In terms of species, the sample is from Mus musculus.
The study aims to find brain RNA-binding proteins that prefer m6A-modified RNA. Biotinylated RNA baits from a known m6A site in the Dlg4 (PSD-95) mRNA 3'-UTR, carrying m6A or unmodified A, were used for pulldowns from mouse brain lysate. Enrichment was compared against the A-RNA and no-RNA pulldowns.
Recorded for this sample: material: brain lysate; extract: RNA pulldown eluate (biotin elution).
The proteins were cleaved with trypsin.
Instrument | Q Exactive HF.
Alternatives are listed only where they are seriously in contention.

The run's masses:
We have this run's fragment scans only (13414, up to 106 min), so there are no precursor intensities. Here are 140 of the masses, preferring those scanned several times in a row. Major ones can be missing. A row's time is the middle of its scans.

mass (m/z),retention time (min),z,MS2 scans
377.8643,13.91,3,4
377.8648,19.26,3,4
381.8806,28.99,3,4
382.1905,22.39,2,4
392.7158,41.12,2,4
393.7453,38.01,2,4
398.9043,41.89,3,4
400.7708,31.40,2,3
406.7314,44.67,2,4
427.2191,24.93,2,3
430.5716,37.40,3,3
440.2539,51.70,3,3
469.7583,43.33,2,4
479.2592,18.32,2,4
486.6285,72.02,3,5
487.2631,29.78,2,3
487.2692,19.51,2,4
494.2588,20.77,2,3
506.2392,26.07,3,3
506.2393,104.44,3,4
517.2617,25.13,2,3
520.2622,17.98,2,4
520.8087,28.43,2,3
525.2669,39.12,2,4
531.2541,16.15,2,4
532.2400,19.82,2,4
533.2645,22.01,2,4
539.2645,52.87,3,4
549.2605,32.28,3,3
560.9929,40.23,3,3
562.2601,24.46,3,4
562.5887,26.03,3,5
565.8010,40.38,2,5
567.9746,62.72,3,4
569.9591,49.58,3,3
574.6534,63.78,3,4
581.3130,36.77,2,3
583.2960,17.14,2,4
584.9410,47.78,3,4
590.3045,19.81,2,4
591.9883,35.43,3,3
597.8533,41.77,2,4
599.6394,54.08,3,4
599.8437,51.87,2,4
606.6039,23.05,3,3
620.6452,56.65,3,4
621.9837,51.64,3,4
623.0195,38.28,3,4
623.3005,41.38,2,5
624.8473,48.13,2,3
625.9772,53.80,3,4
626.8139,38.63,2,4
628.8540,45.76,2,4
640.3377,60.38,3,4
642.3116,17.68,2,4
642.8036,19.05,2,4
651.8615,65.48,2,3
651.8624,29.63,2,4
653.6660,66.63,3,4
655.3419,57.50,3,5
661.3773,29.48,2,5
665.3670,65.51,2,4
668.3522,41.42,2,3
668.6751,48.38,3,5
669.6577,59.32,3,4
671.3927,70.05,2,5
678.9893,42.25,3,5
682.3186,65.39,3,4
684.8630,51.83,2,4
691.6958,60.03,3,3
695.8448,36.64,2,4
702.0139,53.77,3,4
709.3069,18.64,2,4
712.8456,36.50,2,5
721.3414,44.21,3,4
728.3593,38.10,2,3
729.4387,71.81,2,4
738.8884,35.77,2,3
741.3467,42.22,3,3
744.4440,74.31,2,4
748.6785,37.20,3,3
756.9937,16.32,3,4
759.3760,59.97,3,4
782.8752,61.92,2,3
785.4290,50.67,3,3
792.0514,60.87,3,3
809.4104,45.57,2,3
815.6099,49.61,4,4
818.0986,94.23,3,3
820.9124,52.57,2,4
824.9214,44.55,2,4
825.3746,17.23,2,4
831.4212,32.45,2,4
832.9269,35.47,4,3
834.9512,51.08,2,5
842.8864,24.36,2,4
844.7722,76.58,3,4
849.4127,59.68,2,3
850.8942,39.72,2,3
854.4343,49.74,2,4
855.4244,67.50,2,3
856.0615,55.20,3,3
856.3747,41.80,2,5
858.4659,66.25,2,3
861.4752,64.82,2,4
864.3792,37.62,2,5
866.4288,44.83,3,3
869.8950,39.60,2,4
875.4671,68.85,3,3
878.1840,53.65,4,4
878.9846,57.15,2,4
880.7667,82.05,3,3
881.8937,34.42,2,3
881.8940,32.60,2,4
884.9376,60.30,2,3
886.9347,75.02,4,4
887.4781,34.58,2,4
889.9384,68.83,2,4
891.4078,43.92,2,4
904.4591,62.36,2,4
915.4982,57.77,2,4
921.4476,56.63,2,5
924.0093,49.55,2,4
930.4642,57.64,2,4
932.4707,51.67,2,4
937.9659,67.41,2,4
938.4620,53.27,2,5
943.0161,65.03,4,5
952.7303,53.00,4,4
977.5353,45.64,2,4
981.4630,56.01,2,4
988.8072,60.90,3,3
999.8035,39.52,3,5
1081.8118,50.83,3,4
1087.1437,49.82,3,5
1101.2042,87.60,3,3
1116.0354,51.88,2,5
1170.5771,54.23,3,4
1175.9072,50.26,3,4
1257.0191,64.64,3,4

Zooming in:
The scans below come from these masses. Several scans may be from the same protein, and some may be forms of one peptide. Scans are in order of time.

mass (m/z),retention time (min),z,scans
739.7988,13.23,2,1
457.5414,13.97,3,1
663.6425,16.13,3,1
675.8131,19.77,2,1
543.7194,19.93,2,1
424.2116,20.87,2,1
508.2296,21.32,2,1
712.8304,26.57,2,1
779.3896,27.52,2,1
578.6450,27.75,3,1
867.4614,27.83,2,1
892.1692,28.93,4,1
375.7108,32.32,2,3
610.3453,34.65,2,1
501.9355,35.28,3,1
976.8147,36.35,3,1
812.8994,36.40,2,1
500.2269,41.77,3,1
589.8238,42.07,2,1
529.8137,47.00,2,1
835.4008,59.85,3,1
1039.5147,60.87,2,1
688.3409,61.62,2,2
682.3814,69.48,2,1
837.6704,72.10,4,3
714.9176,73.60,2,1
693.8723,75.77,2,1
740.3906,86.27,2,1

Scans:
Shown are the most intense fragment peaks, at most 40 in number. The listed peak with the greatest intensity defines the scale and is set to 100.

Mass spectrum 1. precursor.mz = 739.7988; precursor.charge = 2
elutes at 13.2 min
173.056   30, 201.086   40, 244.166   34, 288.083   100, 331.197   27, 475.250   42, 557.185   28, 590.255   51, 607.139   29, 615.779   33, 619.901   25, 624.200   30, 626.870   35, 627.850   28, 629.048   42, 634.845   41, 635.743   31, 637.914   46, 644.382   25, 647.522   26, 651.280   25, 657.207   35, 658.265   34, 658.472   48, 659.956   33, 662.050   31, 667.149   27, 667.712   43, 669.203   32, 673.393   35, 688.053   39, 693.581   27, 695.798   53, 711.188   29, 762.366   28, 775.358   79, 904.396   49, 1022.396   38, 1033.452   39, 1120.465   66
Assigned peaks: none
Putative IDs: unknown

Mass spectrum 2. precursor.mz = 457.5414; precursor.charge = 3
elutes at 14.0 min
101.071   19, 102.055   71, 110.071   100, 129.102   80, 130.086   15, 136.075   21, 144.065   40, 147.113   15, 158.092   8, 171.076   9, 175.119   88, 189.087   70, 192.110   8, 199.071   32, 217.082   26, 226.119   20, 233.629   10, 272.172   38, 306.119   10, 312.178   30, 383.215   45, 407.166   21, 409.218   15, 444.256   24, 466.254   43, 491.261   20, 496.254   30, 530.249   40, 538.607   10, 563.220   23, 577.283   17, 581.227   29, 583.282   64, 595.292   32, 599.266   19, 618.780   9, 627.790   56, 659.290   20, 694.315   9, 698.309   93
Assigned peaks: 175.12 is y1 | 312.18 is y2 | 383.22 is y3 | 192.11 is y3++ | 530.25 is y4 | 659.29 is y5 | 158.09 is y1-NH3 | 466.25 is y4-CH4SO | 595.29 is y5-CH4SO | 306.12 is b3-H2O | 407.17 is b4-H2O | 581.23 is b6-H2O | 694.32 is b7-H2O | 102.06 is a1 | 110.07 is immonium H
Putative IDs:
- EGHTSSLEM[Oxidation]AHR - 0.90
Source protein: Target of EGR1 protein 1 (Toe1, Q9D2E2)

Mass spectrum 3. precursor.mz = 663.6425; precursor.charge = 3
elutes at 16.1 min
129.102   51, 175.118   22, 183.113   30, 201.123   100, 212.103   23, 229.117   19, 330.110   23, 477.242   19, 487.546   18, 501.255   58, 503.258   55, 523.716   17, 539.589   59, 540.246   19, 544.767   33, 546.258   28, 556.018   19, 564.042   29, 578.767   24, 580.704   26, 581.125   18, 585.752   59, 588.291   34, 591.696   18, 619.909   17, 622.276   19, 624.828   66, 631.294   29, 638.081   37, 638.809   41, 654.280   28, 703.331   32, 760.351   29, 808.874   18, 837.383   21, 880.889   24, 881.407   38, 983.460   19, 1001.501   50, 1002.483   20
Assigned peaks: 175.12 is y1 | 503.26 is y5 | 1001.50 is y10 | 501.26 is y10++ | 544.77 is y11++ | 588.29 is y12++ | 638.81 is y13++ | 703.33 is y14++ | 760.35 is y15++ | 808.87 is y16++ | 837.38 is y17++ | 880.89 is y18++ | 229.12 is b2 | 201.12 is a2 | 212.10 is int. PN
Putative IDs:
- EVSGPNETSSPGSEKPSGSR - 0.99
Source protein: SRC kinase signaling inhibitor 1 (Srcin1, Q9QWI6)

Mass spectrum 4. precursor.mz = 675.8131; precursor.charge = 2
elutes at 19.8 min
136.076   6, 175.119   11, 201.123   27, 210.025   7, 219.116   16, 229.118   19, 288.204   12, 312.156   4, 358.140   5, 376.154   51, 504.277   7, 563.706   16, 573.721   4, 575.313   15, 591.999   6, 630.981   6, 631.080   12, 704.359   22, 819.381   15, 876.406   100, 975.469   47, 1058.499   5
Assigned peaks: 175.12 is y1 | 288.20 is y2 | 504.28 is y4 | 575.31 is y5 | 704.36 is y6 | 819.38 is y7 | 876.41 is y8 | 975.47 is y9 | 229.12 is b2 | 376.15 is b3 | 312.16 is b3-CH4SO | 358.14 is b3-H2O | 201.12 is a2
Putative IDs:
- DLM[Oxidation]VGDEASELR - 0.99
Source protein: Actin-related protein 2 (Actr2, P61161)

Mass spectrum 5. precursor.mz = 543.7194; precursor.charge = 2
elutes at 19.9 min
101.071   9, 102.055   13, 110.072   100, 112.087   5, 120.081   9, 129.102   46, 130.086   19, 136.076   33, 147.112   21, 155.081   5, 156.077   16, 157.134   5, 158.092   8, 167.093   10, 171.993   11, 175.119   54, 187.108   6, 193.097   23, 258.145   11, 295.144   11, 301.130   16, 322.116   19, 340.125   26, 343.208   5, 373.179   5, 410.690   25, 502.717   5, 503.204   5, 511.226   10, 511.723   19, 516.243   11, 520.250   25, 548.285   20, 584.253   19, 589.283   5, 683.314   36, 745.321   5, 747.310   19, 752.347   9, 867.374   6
Assigned peaks: 175.12 is y1 | 584.25 is y4 | 747.31 is y5 | 340.13 is b3 | 158.09 is y1-NH3 | 520.25 is y4-CH4SO | 683.31 is y5-CH4SO | 322.12 is b3-H2O | 511.72 is precursor-CH4SO++ | 301.13 is int. HY | 110.07 is immonium H | 112.09 is immonium R-NH3 | 120.08 is immonium F | 136.08 is immonium Y
Putative IDs:
- SDHYFM[Oxidation]DR - 0.90
Source protein: Leucine-rich PPR motif-containing protein, mitochondrial (Lrpprc, Q6PB66)

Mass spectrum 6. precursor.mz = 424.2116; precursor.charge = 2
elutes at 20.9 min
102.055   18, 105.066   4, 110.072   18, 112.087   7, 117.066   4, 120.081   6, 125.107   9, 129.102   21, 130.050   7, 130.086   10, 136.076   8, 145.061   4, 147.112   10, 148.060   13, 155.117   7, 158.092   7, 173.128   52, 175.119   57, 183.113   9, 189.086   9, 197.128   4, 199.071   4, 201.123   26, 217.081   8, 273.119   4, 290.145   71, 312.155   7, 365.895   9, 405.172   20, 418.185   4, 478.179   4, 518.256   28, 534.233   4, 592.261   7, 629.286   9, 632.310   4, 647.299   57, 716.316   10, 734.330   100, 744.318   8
Assigned peaks: 175.12 is y1 | 290.15 is y2 | 405.17 is y3 | 518.26 is y4 | 647.30 is y5 | 734.33 is y6 | 201.12 is b2 | 158.09 is y1-NH3 | 273.12 is y2-NH3 | 629.29 is y5-H2O | 716.32 is y6-H2O | 183.11 is b2-H2O | 312.16 is b3-H2O | 173.13 is a2 | 189.09 is int. SE-CO | 199.07 is int. SE-H2O | 217.08 is int. SE | 102.06 is immonium E | 112.09 is immonium R-NH3
Putative IDs:
- LSELDDR - 0.95
Source protein: Vesicle-associated membrane protein 2 (Vamp2, P63044) (or a close relative)

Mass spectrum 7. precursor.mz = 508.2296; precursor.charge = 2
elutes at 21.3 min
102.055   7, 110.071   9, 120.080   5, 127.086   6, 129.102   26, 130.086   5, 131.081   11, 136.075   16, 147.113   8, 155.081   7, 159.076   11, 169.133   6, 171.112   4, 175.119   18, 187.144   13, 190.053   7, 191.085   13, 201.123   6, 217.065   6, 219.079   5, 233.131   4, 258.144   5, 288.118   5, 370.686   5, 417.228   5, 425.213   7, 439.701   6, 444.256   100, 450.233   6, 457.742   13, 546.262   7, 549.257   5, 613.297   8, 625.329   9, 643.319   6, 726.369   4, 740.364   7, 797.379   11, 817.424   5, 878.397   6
Assigned peaks: 175.12 is y1 | 425.21 is y3 | 625.33 is y5 | 740.36 is y6 | 370.69 is y6++ | 797.38 is y7 | 219.08 is b2 | 155.08 is b2-CH4SO | 191.09 is a2 | 136.08 is immonium Y
Putative IDs:
- M[Oxidation]AGDSLYSR - 0.99
Source protein: Actin-binding LIM protein 2 (Ablim2, Q8BL65)

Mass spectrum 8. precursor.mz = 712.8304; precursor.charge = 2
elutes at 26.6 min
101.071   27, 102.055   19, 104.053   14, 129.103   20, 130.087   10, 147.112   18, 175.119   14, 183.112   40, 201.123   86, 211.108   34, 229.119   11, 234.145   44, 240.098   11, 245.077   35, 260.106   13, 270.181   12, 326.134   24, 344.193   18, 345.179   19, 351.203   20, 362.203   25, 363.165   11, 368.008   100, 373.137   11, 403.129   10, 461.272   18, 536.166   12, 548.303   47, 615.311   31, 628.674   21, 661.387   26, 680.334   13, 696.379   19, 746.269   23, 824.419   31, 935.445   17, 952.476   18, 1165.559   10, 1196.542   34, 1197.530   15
Assigned peaks: 147.11 is y1 | 234.15 is y2 | 362.20 is y3 | 461.27 is y4 | 548.30 is y5 | 661.39 is y6 | 824.42 is y7 | 952.48 is y8 | 1196.54 is y10 | 229.12 is b2 | 129.10 is y1-H2O | 130.09 is y1-NH3 | 344.19 is y3-H2O | 345.18 is y3-NH3 | 935.45 is y8-NH3 | 211.11 is b2-H2O | 326.13 is b3-H2O | 746.27 is b6-H2O | 102.06 is a1 | 201.12 is a2 | 245.08 is int. DE | 373.14 is int. DEQ | 536.17 is int. DEQM[Dioxidation] | 101.07 is immonium Q | 104.05 is immonium M
Putative IDs:
- EVDEQM[Dioxidation]LSVQSK - 0.90
Source protein: Tubulin beta-4A chain (Tubb4a, Q9D6F9)

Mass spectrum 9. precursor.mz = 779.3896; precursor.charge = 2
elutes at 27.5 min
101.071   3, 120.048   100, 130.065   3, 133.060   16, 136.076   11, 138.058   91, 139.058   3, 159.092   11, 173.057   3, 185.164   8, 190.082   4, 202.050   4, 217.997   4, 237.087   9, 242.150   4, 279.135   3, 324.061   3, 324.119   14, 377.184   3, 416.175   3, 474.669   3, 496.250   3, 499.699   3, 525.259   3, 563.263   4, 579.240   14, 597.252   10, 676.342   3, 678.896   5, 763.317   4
Assigned peaks: 563.26 is y5 | 676.34 is y6 | 136.08 is immonium Y
Putative IDs:
- YRFNMGLLMGEAR - 0.60
Source protein: Glutamine--tRNA ligase (Qars1, Q8BML9), if the peptide is right

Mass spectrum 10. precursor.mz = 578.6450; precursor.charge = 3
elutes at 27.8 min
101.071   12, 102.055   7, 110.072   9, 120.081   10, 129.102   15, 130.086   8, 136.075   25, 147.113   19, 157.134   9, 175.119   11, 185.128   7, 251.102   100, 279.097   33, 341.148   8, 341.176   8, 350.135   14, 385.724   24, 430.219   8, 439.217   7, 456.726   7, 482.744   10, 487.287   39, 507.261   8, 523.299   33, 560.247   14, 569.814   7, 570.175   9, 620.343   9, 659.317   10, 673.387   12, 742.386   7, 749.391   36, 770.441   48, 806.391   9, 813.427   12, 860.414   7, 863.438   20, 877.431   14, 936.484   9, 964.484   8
Assigned peaks: 147.11 is y1 | 487.29 is y5 | 673.39 is y7 | 770.44 is y8 | 385.72 is y8++ | 523.30 is b5 | 749.39 is b7 | 863.44 is b8 | 964.48 is b9 | 482.74 is b9++ | 129.10 is y1-H2O | 130.09 is y1-NH3 | 936.48 is a9 | 341.15 is int. PEN | 102.06 is immonium E
Putative IDs:
- RPPTAPENTPSVPSGVK - 0.99
Source protein: Protein PRRC2A (Prrc2a, Q7TSC1)
Probably mixed in: DYAFVHM[Oxidation]EK [z=2] - 279.10 is b2 | 350.14 is b3 | 560.25 is y4 | 659.32 is y5 | 806.39 is y6

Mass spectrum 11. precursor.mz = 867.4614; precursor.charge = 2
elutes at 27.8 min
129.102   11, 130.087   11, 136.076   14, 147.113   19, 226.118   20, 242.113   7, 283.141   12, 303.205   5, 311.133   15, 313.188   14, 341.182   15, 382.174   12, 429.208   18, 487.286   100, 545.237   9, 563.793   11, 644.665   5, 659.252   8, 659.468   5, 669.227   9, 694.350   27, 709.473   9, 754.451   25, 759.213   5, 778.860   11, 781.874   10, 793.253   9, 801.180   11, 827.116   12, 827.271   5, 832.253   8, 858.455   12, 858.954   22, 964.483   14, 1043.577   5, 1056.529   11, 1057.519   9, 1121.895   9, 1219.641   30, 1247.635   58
Same neutral mass as scan 10, at another charge and at about the same time. Shared peaks include scan 10's b9, y1 and y5.
Assigned peaks: 147.11 is y1 | 303.21 is y3 | 487.29 is y5 | 964.48 is b9 | 1247.64 is b12 | 129.10 is y1-H2O | 130.09 is y1-NH3 | 1219.64 is a12 | 858.46 is precursor-H2O++ | 858.95 is precursor-NH3++ | 242.11 is int. PSG | 341.18 is int. VPSG
Putative IDs:
- RPPTAPENTPSVPSGVK - 0.90
Source protein: Protein PRRC2A (Prrc2a, Q7TSC1)

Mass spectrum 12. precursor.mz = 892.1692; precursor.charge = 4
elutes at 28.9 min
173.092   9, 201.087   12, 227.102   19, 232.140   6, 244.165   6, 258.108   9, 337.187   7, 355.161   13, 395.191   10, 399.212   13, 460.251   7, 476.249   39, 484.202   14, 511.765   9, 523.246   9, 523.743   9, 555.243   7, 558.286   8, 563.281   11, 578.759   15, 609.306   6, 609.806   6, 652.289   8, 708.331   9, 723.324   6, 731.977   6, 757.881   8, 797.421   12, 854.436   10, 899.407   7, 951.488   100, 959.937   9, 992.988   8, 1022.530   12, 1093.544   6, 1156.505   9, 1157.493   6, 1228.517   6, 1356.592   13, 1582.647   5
Assigned peaks: 244.17 is y2 | 558.29 is y6 | 797.42 is y9 | 399.21 is y9++ | 854.44 is y10 | 951.49 is y11 | 476.25 is y11++ | 1022.53 is y12 | 511.77 is y12++ | 201.09 is b2 | 899.41 is b9 | 1356.59 is b13 | 959.94 is b19++ | 173.09 is a2 | 227.10 is int. EP | 258.11 is int. EQ | 337.19 is int. PAPA | 355.16 is int. EQP | 395.19 is int. PEPA | 484.20 is int. EEQP | 555.24 is int. PEQEA | 563.28 is int. PEPAPA | 652.29 is int. PAPEQE
Putative IDs:
- AEPEKSEGAAEEQPEPAPAPEQEAAAPGPAAGGEAPK - 0.90
Source protein: Brain acid soluble protein 1 (Basp1, Q91XV3)

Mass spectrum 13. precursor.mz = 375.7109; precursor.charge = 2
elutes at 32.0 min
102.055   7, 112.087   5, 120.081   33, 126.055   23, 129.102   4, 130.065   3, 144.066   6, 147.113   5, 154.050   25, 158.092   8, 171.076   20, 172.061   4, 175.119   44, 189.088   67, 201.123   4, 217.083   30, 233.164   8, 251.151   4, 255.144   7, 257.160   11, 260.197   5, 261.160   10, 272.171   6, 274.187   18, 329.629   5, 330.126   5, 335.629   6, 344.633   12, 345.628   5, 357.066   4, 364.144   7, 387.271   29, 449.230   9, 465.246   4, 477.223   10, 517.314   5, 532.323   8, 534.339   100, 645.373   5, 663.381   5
Assigned peaks: none
Putative IDs: unknown

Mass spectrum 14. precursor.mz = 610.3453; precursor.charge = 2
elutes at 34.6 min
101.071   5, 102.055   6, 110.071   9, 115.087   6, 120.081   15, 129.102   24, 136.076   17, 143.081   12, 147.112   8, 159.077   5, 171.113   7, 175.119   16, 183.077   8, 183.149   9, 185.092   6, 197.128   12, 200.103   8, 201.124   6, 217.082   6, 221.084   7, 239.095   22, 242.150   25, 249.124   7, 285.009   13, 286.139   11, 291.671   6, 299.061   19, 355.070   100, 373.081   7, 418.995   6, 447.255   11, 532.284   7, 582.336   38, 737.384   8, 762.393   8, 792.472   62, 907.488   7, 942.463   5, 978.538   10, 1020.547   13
Assigned peaks: 175.12 is y1 | 582.34 is y6 | 291.67 is y6++ | 792.47 is y8 | 978.54 is y10 | 143.08 is b2 | 242.15 is b3 | 115.09 is a2 | 286.14 is int. VAD
Putative IDs:
- AAVADPIPAAPAR - 0.99
Source protein: Alpha-tubulin N-acetyltransferase 1 (Atat1, Q8K341)

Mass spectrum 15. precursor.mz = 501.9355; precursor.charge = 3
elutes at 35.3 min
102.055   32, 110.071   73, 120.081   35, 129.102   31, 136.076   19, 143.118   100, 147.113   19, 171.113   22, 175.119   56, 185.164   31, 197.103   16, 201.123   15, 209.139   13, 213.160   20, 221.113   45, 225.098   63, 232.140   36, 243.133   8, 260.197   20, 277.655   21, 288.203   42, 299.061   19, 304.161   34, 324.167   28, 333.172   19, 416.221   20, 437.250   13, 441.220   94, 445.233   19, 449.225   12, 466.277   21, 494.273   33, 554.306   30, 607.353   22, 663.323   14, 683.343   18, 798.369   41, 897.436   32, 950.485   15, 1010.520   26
Assigned peaks: 175.12 is y1 | 304.16 is y2 | 441.22 is y3 | 221.11 is y3++ | 554.31 is y4 | 277.66 is y4++ | 683.34 is y5 | 798.37 is y6 | 897.44 is y7 | 449.23 is y7++ | 1010.52 is y8 | 416.22 is y10+++ | 445.23 is y11+++ | 171.11 is b2 | 494.27 is b5 | 607.35 is b6 | 950.49 is b9 | 333.17 is y5-H2O++ | 143.12 is a2 | 466.28 is a5 | 185.16 is int. VI-CO | 197.10 is int. SH-CO | 201.12 is int. IS | 213.16 is int. VI | 225.10 is int. SH | 243.13 is int. EI | 324.17 is int. SHV | 437.25 is int. ISHV | 102.06 is immonium E | 110.07 is immonium H
Putative IDs:
- GISHVIVDEIHER - 0.99
Source protein: ATP-dependent RNA helicase A (Dhx9, O70133)

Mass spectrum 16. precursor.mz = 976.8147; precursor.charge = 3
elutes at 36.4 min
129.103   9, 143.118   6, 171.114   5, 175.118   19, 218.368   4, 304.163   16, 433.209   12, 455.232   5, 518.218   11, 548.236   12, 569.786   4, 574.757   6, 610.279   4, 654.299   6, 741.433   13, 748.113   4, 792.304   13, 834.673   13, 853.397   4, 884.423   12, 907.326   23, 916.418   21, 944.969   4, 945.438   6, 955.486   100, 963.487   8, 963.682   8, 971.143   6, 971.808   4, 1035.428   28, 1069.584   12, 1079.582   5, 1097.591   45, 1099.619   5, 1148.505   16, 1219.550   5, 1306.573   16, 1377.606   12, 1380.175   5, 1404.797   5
Assigned peaks: 175.12 is y1 | 304.16 is y2 | 433.21 is y3 | 548.24 is y4 | 792.30 is y6 | 907.33 is y7 | 1035.43 is y8 | 518.22 is y8++ | 1148.51 is y9 | 574.76 is y9++ | 1219.55 is y10 | 610.28 is y10++ | 1306.57 is y11 | 1377.61 is y12 | 916.42 is y16++ | 171.11 is b2 | 741.43 is b7 | 1097.59 is b11 | 1404.80 is b14 | 884.42 is y16-CH4SO++ | 1079.58 is b11-H2O | 143.12 is a2 | 955.49 is precursor-CH4SO+++ | 971.14 is precursor-NH3+++ | 455.23 is int. PPIM[Oxidation]
Putative IDs:
- AVSEVVRPASTPPIM[Oxidation]ASAIKDEDDEER - 0.99
Source protein: SRC kinase signaling inhibitor 1 (Srcin1, Q9QWI6)

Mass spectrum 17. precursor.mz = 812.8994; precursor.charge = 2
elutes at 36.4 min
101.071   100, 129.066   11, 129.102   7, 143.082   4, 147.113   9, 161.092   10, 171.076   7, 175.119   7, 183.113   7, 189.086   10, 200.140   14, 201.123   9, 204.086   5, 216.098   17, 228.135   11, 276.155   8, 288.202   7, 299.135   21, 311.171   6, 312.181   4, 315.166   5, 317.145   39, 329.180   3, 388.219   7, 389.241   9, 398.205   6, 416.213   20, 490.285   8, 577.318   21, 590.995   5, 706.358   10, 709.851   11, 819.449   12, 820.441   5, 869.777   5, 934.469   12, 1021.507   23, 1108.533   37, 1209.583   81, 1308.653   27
Assigned peaks: 147.11 is y1 | 276.16 is y2 | 389.24 is y3 | 490.29 is y4 | 577.32 is y5 | 706.36 is y6 | 819.45 is y7 | 934.47 is y8 | 1021.51 is y9 | 1108.53 is y10 | 1209.58 is y11 | 1308.65 is y12 | 189.09 is b2 | 317.15 is b3 | 416.21 is b4 | 129.10 is y1-H2O | 709.85 is y13-H2O++ | 171.08 is b2-H2O | 299.14 is b3-H2O | 398.21 is b4-H2O | 161.09 is a2 | 388.22 is a4 | 183.11 is int. VT-H2O | 200.14 is int. QV-CO | 201.12 is int. VT | 216.10 is int. SQ | 228.14 is int. QV | 311.17 is int. QVT-H2O | 315.17 is int. SQV | 329.18 is int. QVT | 101.07 is immonium Q
Putative IDs:
- TSQVTSSDLESTLEK - 0.99
Source protein: Leucine-rich PPR motif-containing protein, mitochondrial (Lrpprc, Q6PB66)

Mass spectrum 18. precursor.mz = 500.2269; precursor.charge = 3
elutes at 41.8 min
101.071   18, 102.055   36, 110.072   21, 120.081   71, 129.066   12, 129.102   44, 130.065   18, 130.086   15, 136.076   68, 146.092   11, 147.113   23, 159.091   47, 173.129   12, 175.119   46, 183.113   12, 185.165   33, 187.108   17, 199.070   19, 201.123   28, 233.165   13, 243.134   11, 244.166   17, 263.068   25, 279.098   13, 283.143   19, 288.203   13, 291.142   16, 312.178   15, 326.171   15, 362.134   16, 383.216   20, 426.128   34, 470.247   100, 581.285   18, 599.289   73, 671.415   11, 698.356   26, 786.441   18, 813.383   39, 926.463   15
Assigned peaks: 175.12 is y1 | 312.18 is y2 | 383.22 is y3 | 470.25 is y4 | 599.29 is y5 | 698.36 is y6 | 813.38 is y7 | 926.46 is y8 | 263.07 is b2 | 426.13 is b3 | 581.29 is y5-H2O | 291.14 is y5-H2O++ | 199.07 is b2-CH4SO | 362.13 is b3-CH4SO | 279.10 is int. DY | 102.06 is immonium E | 110.07 is immonium H | 120.08 is immonium F | 136.08 is immonium Y
Putative IDs:
- M[Oxidation]DYFLDVESAHR - 0.99
Source protein: Phosphatase and actin regulator 1 (Phactr1, Q2M3X8)

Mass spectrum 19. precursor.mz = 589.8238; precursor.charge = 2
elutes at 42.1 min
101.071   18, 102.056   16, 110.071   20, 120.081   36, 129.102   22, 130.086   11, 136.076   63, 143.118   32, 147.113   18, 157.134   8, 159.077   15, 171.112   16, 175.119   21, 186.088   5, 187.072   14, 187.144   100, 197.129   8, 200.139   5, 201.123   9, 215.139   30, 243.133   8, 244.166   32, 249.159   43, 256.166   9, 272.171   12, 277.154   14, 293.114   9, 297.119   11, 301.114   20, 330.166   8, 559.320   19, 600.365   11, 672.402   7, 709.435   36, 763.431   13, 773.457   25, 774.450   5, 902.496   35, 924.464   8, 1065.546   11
Assigned peaks: 175.12 is y1 | 559.32 is y5 | 672.40 is y6 | 773.46 is y7 | 902.50 is y8 | 1065.55 is y9 | 277.15 is b2 | 249.16 is a2 | 256.17 is int. ALA | 102.06 is immonium E | 136.08 is immonium Y
Putative IDs:
- IYETLALAER - 0.99
Source protein: Lariat debranching enzyme (Dbr1, Q923B1)

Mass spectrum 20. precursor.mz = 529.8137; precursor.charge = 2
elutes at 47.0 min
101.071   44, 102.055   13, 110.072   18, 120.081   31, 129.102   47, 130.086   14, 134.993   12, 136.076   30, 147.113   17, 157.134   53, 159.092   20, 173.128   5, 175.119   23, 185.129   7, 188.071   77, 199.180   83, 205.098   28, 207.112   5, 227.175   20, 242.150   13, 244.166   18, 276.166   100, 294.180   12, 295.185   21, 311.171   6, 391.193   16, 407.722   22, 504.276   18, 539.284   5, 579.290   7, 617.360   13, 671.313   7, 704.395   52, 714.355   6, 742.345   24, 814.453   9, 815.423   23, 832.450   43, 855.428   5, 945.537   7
Assigned peaks: 175.12 is y1 | 276.17 is y2 | 391.19 is y3 | 504.28 is y4 | 617.36 is y5 | 704.40 is y6 | 832.45 is y7 | 945.54 is y8 | 227.18 is b2 | 815.42 is y7-NH3 | 407.72 is y7-H2O++ | 199.18 is a2 | 242.15 is int. LQ | 101.07 is immonium Q
Putative IDs:
- LLQSLLDTR - 0.99
Source protein: Protein flightless-1 homolog (Flii, Q9JJ28)

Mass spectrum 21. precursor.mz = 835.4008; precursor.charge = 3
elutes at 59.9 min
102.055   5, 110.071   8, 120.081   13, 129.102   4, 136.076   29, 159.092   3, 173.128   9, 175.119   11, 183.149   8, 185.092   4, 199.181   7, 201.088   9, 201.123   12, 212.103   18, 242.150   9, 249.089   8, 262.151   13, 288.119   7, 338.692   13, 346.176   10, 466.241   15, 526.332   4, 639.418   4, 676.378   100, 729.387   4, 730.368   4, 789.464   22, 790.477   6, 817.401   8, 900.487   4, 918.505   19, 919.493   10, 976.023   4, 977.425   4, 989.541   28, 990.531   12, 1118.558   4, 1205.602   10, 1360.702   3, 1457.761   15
Assigned peaks: 175.12 is y1 | 262.15 is y2 | 466.24 is y4 | 676.38 is y6 | 338.69 is y6++ | 789.46 is y7 | 918.51 is y8 | 989.54 is y9 | 201.12 is b2 | 900.49 is y8-H2O | 346.18 is b3-H2O | 173.13 is a2 | 201.09 is int. AE | 249.09 is int. TM[Oxidation] | 288.12 is int. SAE | 102.06 is immonium E | 120.08 is immonium F | 136.08 is immonium Y
Putative IDs:
- LSYASAESLETM[Oxidation]SEAELPLGFSR - 0.90
Source protein: SRC kinase signaling inhibitor 1 (Srcin1, Q9QWI6)

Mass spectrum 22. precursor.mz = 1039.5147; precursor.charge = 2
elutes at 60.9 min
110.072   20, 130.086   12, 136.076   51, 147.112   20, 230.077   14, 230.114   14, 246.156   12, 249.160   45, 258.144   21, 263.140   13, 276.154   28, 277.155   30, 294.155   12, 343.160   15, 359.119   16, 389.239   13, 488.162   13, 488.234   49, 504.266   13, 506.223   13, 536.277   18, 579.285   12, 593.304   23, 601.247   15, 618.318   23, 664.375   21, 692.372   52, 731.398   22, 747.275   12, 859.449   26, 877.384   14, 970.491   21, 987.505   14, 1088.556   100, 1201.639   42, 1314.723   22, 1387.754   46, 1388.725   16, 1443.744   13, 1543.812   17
Assigned peaks: 147.11 is y1 | 276.15 is y2 | 389.24 is y3 | 504.27 is y4 | 731.40 is y6 | 859.45 is y7 | 987.51 is y8 | 1088.56 is y9 | 1201.64 is y10 | 1314.72 is y11 | 277.16 is b2 | 506.22 is b4 | 877.38 is b7 | 130.09 is y1-NH3 | 258.14 is y2-H2O | 970.49 is y8-NH3 | 747.28 is b6-NH3 | 249.16 is a2 | 230.08 is int. ND | 230.11 is int. TQ | 343.16 is int. LND | 359.12 is int. NDE | 488.16 is int. NDEE | 136.08 is immonium Y
Putative IDs:
- YLNDEELITQQLNDLEK - 0.99
Source protein: SRC kinase signaling inhibitor 1 (Srcin1, Q9QWI6)

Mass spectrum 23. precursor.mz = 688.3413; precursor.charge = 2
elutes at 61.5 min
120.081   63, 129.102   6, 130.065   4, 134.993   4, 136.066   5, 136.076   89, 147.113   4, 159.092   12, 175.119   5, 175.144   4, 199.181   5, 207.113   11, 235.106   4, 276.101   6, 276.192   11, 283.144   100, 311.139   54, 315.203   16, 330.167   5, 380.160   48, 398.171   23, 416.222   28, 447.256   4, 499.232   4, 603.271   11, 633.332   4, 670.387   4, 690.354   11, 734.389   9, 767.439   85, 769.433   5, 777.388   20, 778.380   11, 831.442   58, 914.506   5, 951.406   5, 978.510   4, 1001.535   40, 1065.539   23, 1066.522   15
Assigned peaks: 175.12 is y1 | 734.39 is y6 | 831.44 is y7 | 416.22 is y7++ | 978.51 is y8 | 1065.54 is y9 | 311.14 is b2 | 398.17 is b3 | 670.39 is y6-CH4SO | 767.44 is y7-CH4SO | 914.51 is y8-CH4SO | 1001.54 is y9-CH4SO | 380.16 is b3-H2O | 283.14 is a2 | 207.11 is int. FS-CO | 235.11 is int. FS | 120.08 is immonium F | 136.08 is immonium Y
Putative IDs:
- YFSFPGELLM[Oxidation]R - 0.99
Source protein: Excitatory amino acid transporter 1 (Slc1a3, P56564) (or a close relative)

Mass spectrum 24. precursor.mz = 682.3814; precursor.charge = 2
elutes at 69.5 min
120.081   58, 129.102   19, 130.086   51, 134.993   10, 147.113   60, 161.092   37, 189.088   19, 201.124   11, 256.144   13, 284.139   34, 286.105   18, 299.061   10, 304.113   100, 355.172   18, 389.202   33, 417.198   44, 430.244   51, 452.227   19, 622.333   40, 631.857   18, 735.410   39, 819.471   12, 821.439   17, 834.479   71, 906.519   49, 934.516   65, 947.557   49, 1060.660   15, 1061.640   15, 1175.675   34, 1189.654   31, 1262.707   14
Assigned peaks: 834.48 is y7 | 947.56 is y8 | 1060.66 is y9 | 304.11 is b3 | 417.20 is b4 | 1189.65 is b11 | 286.11 is b3-H2O | 389.20 is a4
Putative IDs:
- DSTILQKSTKSR - 0.90
Source protein: Probable helicase senataxin (Setx, A2AKX3)

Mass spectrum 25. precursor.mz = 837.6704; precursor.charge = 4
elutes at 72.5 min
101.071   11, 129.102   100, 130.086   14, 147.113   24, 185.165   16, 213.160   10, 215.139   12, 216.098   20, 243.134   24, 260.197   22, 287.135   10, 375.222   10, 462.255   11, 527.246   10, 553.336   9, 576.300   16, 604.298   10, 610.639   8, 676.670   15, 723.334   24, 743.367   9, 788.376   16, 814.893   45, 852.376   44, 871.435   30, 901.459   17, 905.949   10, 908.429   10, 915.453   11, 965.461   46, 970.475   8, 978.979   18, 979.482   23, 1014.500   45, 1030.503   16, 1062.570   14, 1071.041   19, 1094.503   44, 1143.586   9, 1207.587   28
Assigned peaks: none
Putative IDs: no reliable match

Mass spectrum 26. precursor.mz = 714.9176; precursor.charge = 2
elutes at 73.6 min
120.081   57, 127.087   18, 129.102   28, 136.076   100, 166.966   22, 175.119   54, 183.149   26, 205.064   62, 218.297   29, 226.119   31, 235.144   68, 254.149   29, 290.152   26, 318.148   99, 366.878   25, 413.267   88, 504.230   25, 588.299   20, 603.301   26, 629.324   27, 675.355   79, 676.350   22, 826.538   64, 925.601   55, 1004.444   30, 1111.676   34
Assigned peaks: 826.54 is y8 | 925.60 is y9 | 1111.68 is y10 | 205.06 is b2 | 318.15 is b3 | 504.23 is b4 | 603.30 is b5 | 129.10 is y1-H2O | 254.15 is b3-CH4SO | 290.15 is a3
Putative IDs:
- M[Oxidation]GLWVTAPIALLK - 0.90
Source protein: CDP-diacylglycerol--inositol 3-phosphatidyltransferase (Cdipt, Q8VDP6)

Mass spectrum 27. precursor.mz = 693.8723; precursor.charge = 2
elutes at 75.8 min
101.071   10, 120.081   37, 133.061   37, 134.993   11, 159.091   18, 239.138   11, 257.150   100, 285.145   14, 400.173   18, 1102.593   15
Assigned peaks: 1102.59 is y9 | 285.15 is b2 | 400.17 is b3 | 257.15 is a2
Putative IDs:
- [Acetyl]-ELDELLKEISR - 0.60
Source protein: Receptor-type tyrosine-protein phosphatase delta (Ptprd, Q64487), if the peptide is right

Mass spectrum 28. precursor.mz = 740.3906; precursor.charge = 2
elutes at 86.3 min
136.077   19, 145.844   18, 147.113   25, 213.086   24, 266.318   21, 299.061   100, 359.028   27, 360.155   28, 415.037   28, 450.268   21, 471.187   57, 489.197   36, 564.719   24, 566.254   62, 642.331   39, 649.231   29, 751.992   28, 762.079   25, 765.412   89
Assigned peaks: 147.11 is y1 | 450.27 is y4 | 765.41 is y7 | 360.16 is b3 | 489.20 is b4 | 471.19 is b4-H2O
Putative IDs:
- [Gln->pyro-Glu]-QFTELLSDIGFVK - 0.90
Source protein: Putative ATP-dependent RNA helicase DHX57 (Dhx57, Q6P5D3)

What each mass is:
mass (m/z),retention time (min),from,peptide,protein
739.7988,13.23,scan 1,unknown,-
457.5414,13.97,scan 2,EGHTSSLEM[Oxidation]AHR,Toe1
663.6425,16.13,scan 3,EVSGPNETSSPGSEKPSGSR,Srcin1
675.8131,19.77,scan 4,DLM[Oxidation]VGDEASELR,Actr2
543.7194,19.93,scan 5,SDHYFM[Oxidation]DR,Lrpprc
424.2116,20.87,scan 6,LSELDDR,Vamp2 (or a close relative)
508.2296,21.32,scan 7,M[Oxidation]AGDSLYSR,Ablim2
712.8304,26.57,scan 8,EVDEQM[Dioxidation]LSVQSK,Tubb4a
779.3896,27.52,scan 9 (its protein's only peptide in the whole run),YRFNMGLLMGEAR (uncertain),"Qars1, if the peptide is right (rests on one peptide)"
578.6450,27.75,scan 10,RPPTAPENTPSVPSGVK,Prrc2a
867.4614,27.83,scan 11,RPPTAPENTPSVPSGVK,Prrc2a
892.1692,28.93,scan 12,AEPEKSEGAAEEQPEPAPAPEQEAAAPGPAAGGEAPK,Basp1
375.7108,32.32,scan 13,unknown,-
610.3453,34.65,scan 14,AAVADPIPAAPAR,Atat1
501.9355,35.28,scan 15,GISHVIVDEIHER,Dhx9
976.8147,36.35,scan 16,AVSEVVRPASTPPIM[Oxidation]ASAIKDEDDEER,Srcin1
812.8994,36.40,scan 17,TSQVTSSDLESTLEK,Lrpprc
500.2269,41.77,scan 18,M[Oxidation]DYFLDVESAHR,Phactr1
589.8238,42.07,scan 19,IYETLALAER,Dbr1
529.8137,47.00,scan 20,LLQSLLDTR,Flii
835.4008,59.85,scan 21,LSYASAESLETM[Oxidation]SEAELPLGFSR,Srcin1
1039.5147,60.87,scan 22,YLNDEELITQQLNDLEK,Srcin1
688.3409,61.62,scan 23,YFSFPGELLM[Oxidation]R,Slc1a3 (or a close relative)
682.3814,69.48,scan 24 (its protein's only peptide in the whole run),DSTILQKSTKSR,Setx (rests on one peptide)
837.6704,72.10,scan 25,unknown,-
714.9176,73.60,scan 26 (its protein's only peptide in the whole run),M[Oxidation]GLWVTAPIALLK,Cdipt (rests on one peptide)
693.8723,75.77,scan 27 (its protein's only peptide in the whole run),[Acetyl]-ELDELLKEISR (uncertain),"Ptprd, if the peptide is right (rests on one peptide)"
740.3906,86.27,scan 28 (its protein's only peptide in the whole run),[Gln->pyro-Glu]-QFTELLSDIGFVK,Dhx57 (rests on one peptide)

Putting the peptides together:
- Scans 3, 16, 21 and 22: 4 peptides of SRC kinase signaling inhibitor 1 (Srcin1, Q9QWI6). These scans cover residues 204-226, 789-805, 1125-1151 and 1213-1232 of its 1250 residues.
- Scans 5 and 17: 2 peptides of Leucine-rich PPR motif-containing protein, mitochondrial (Lrpprc, Q6PB66). These scans cover residues 295-302 and 655-669 of its 1392 residues.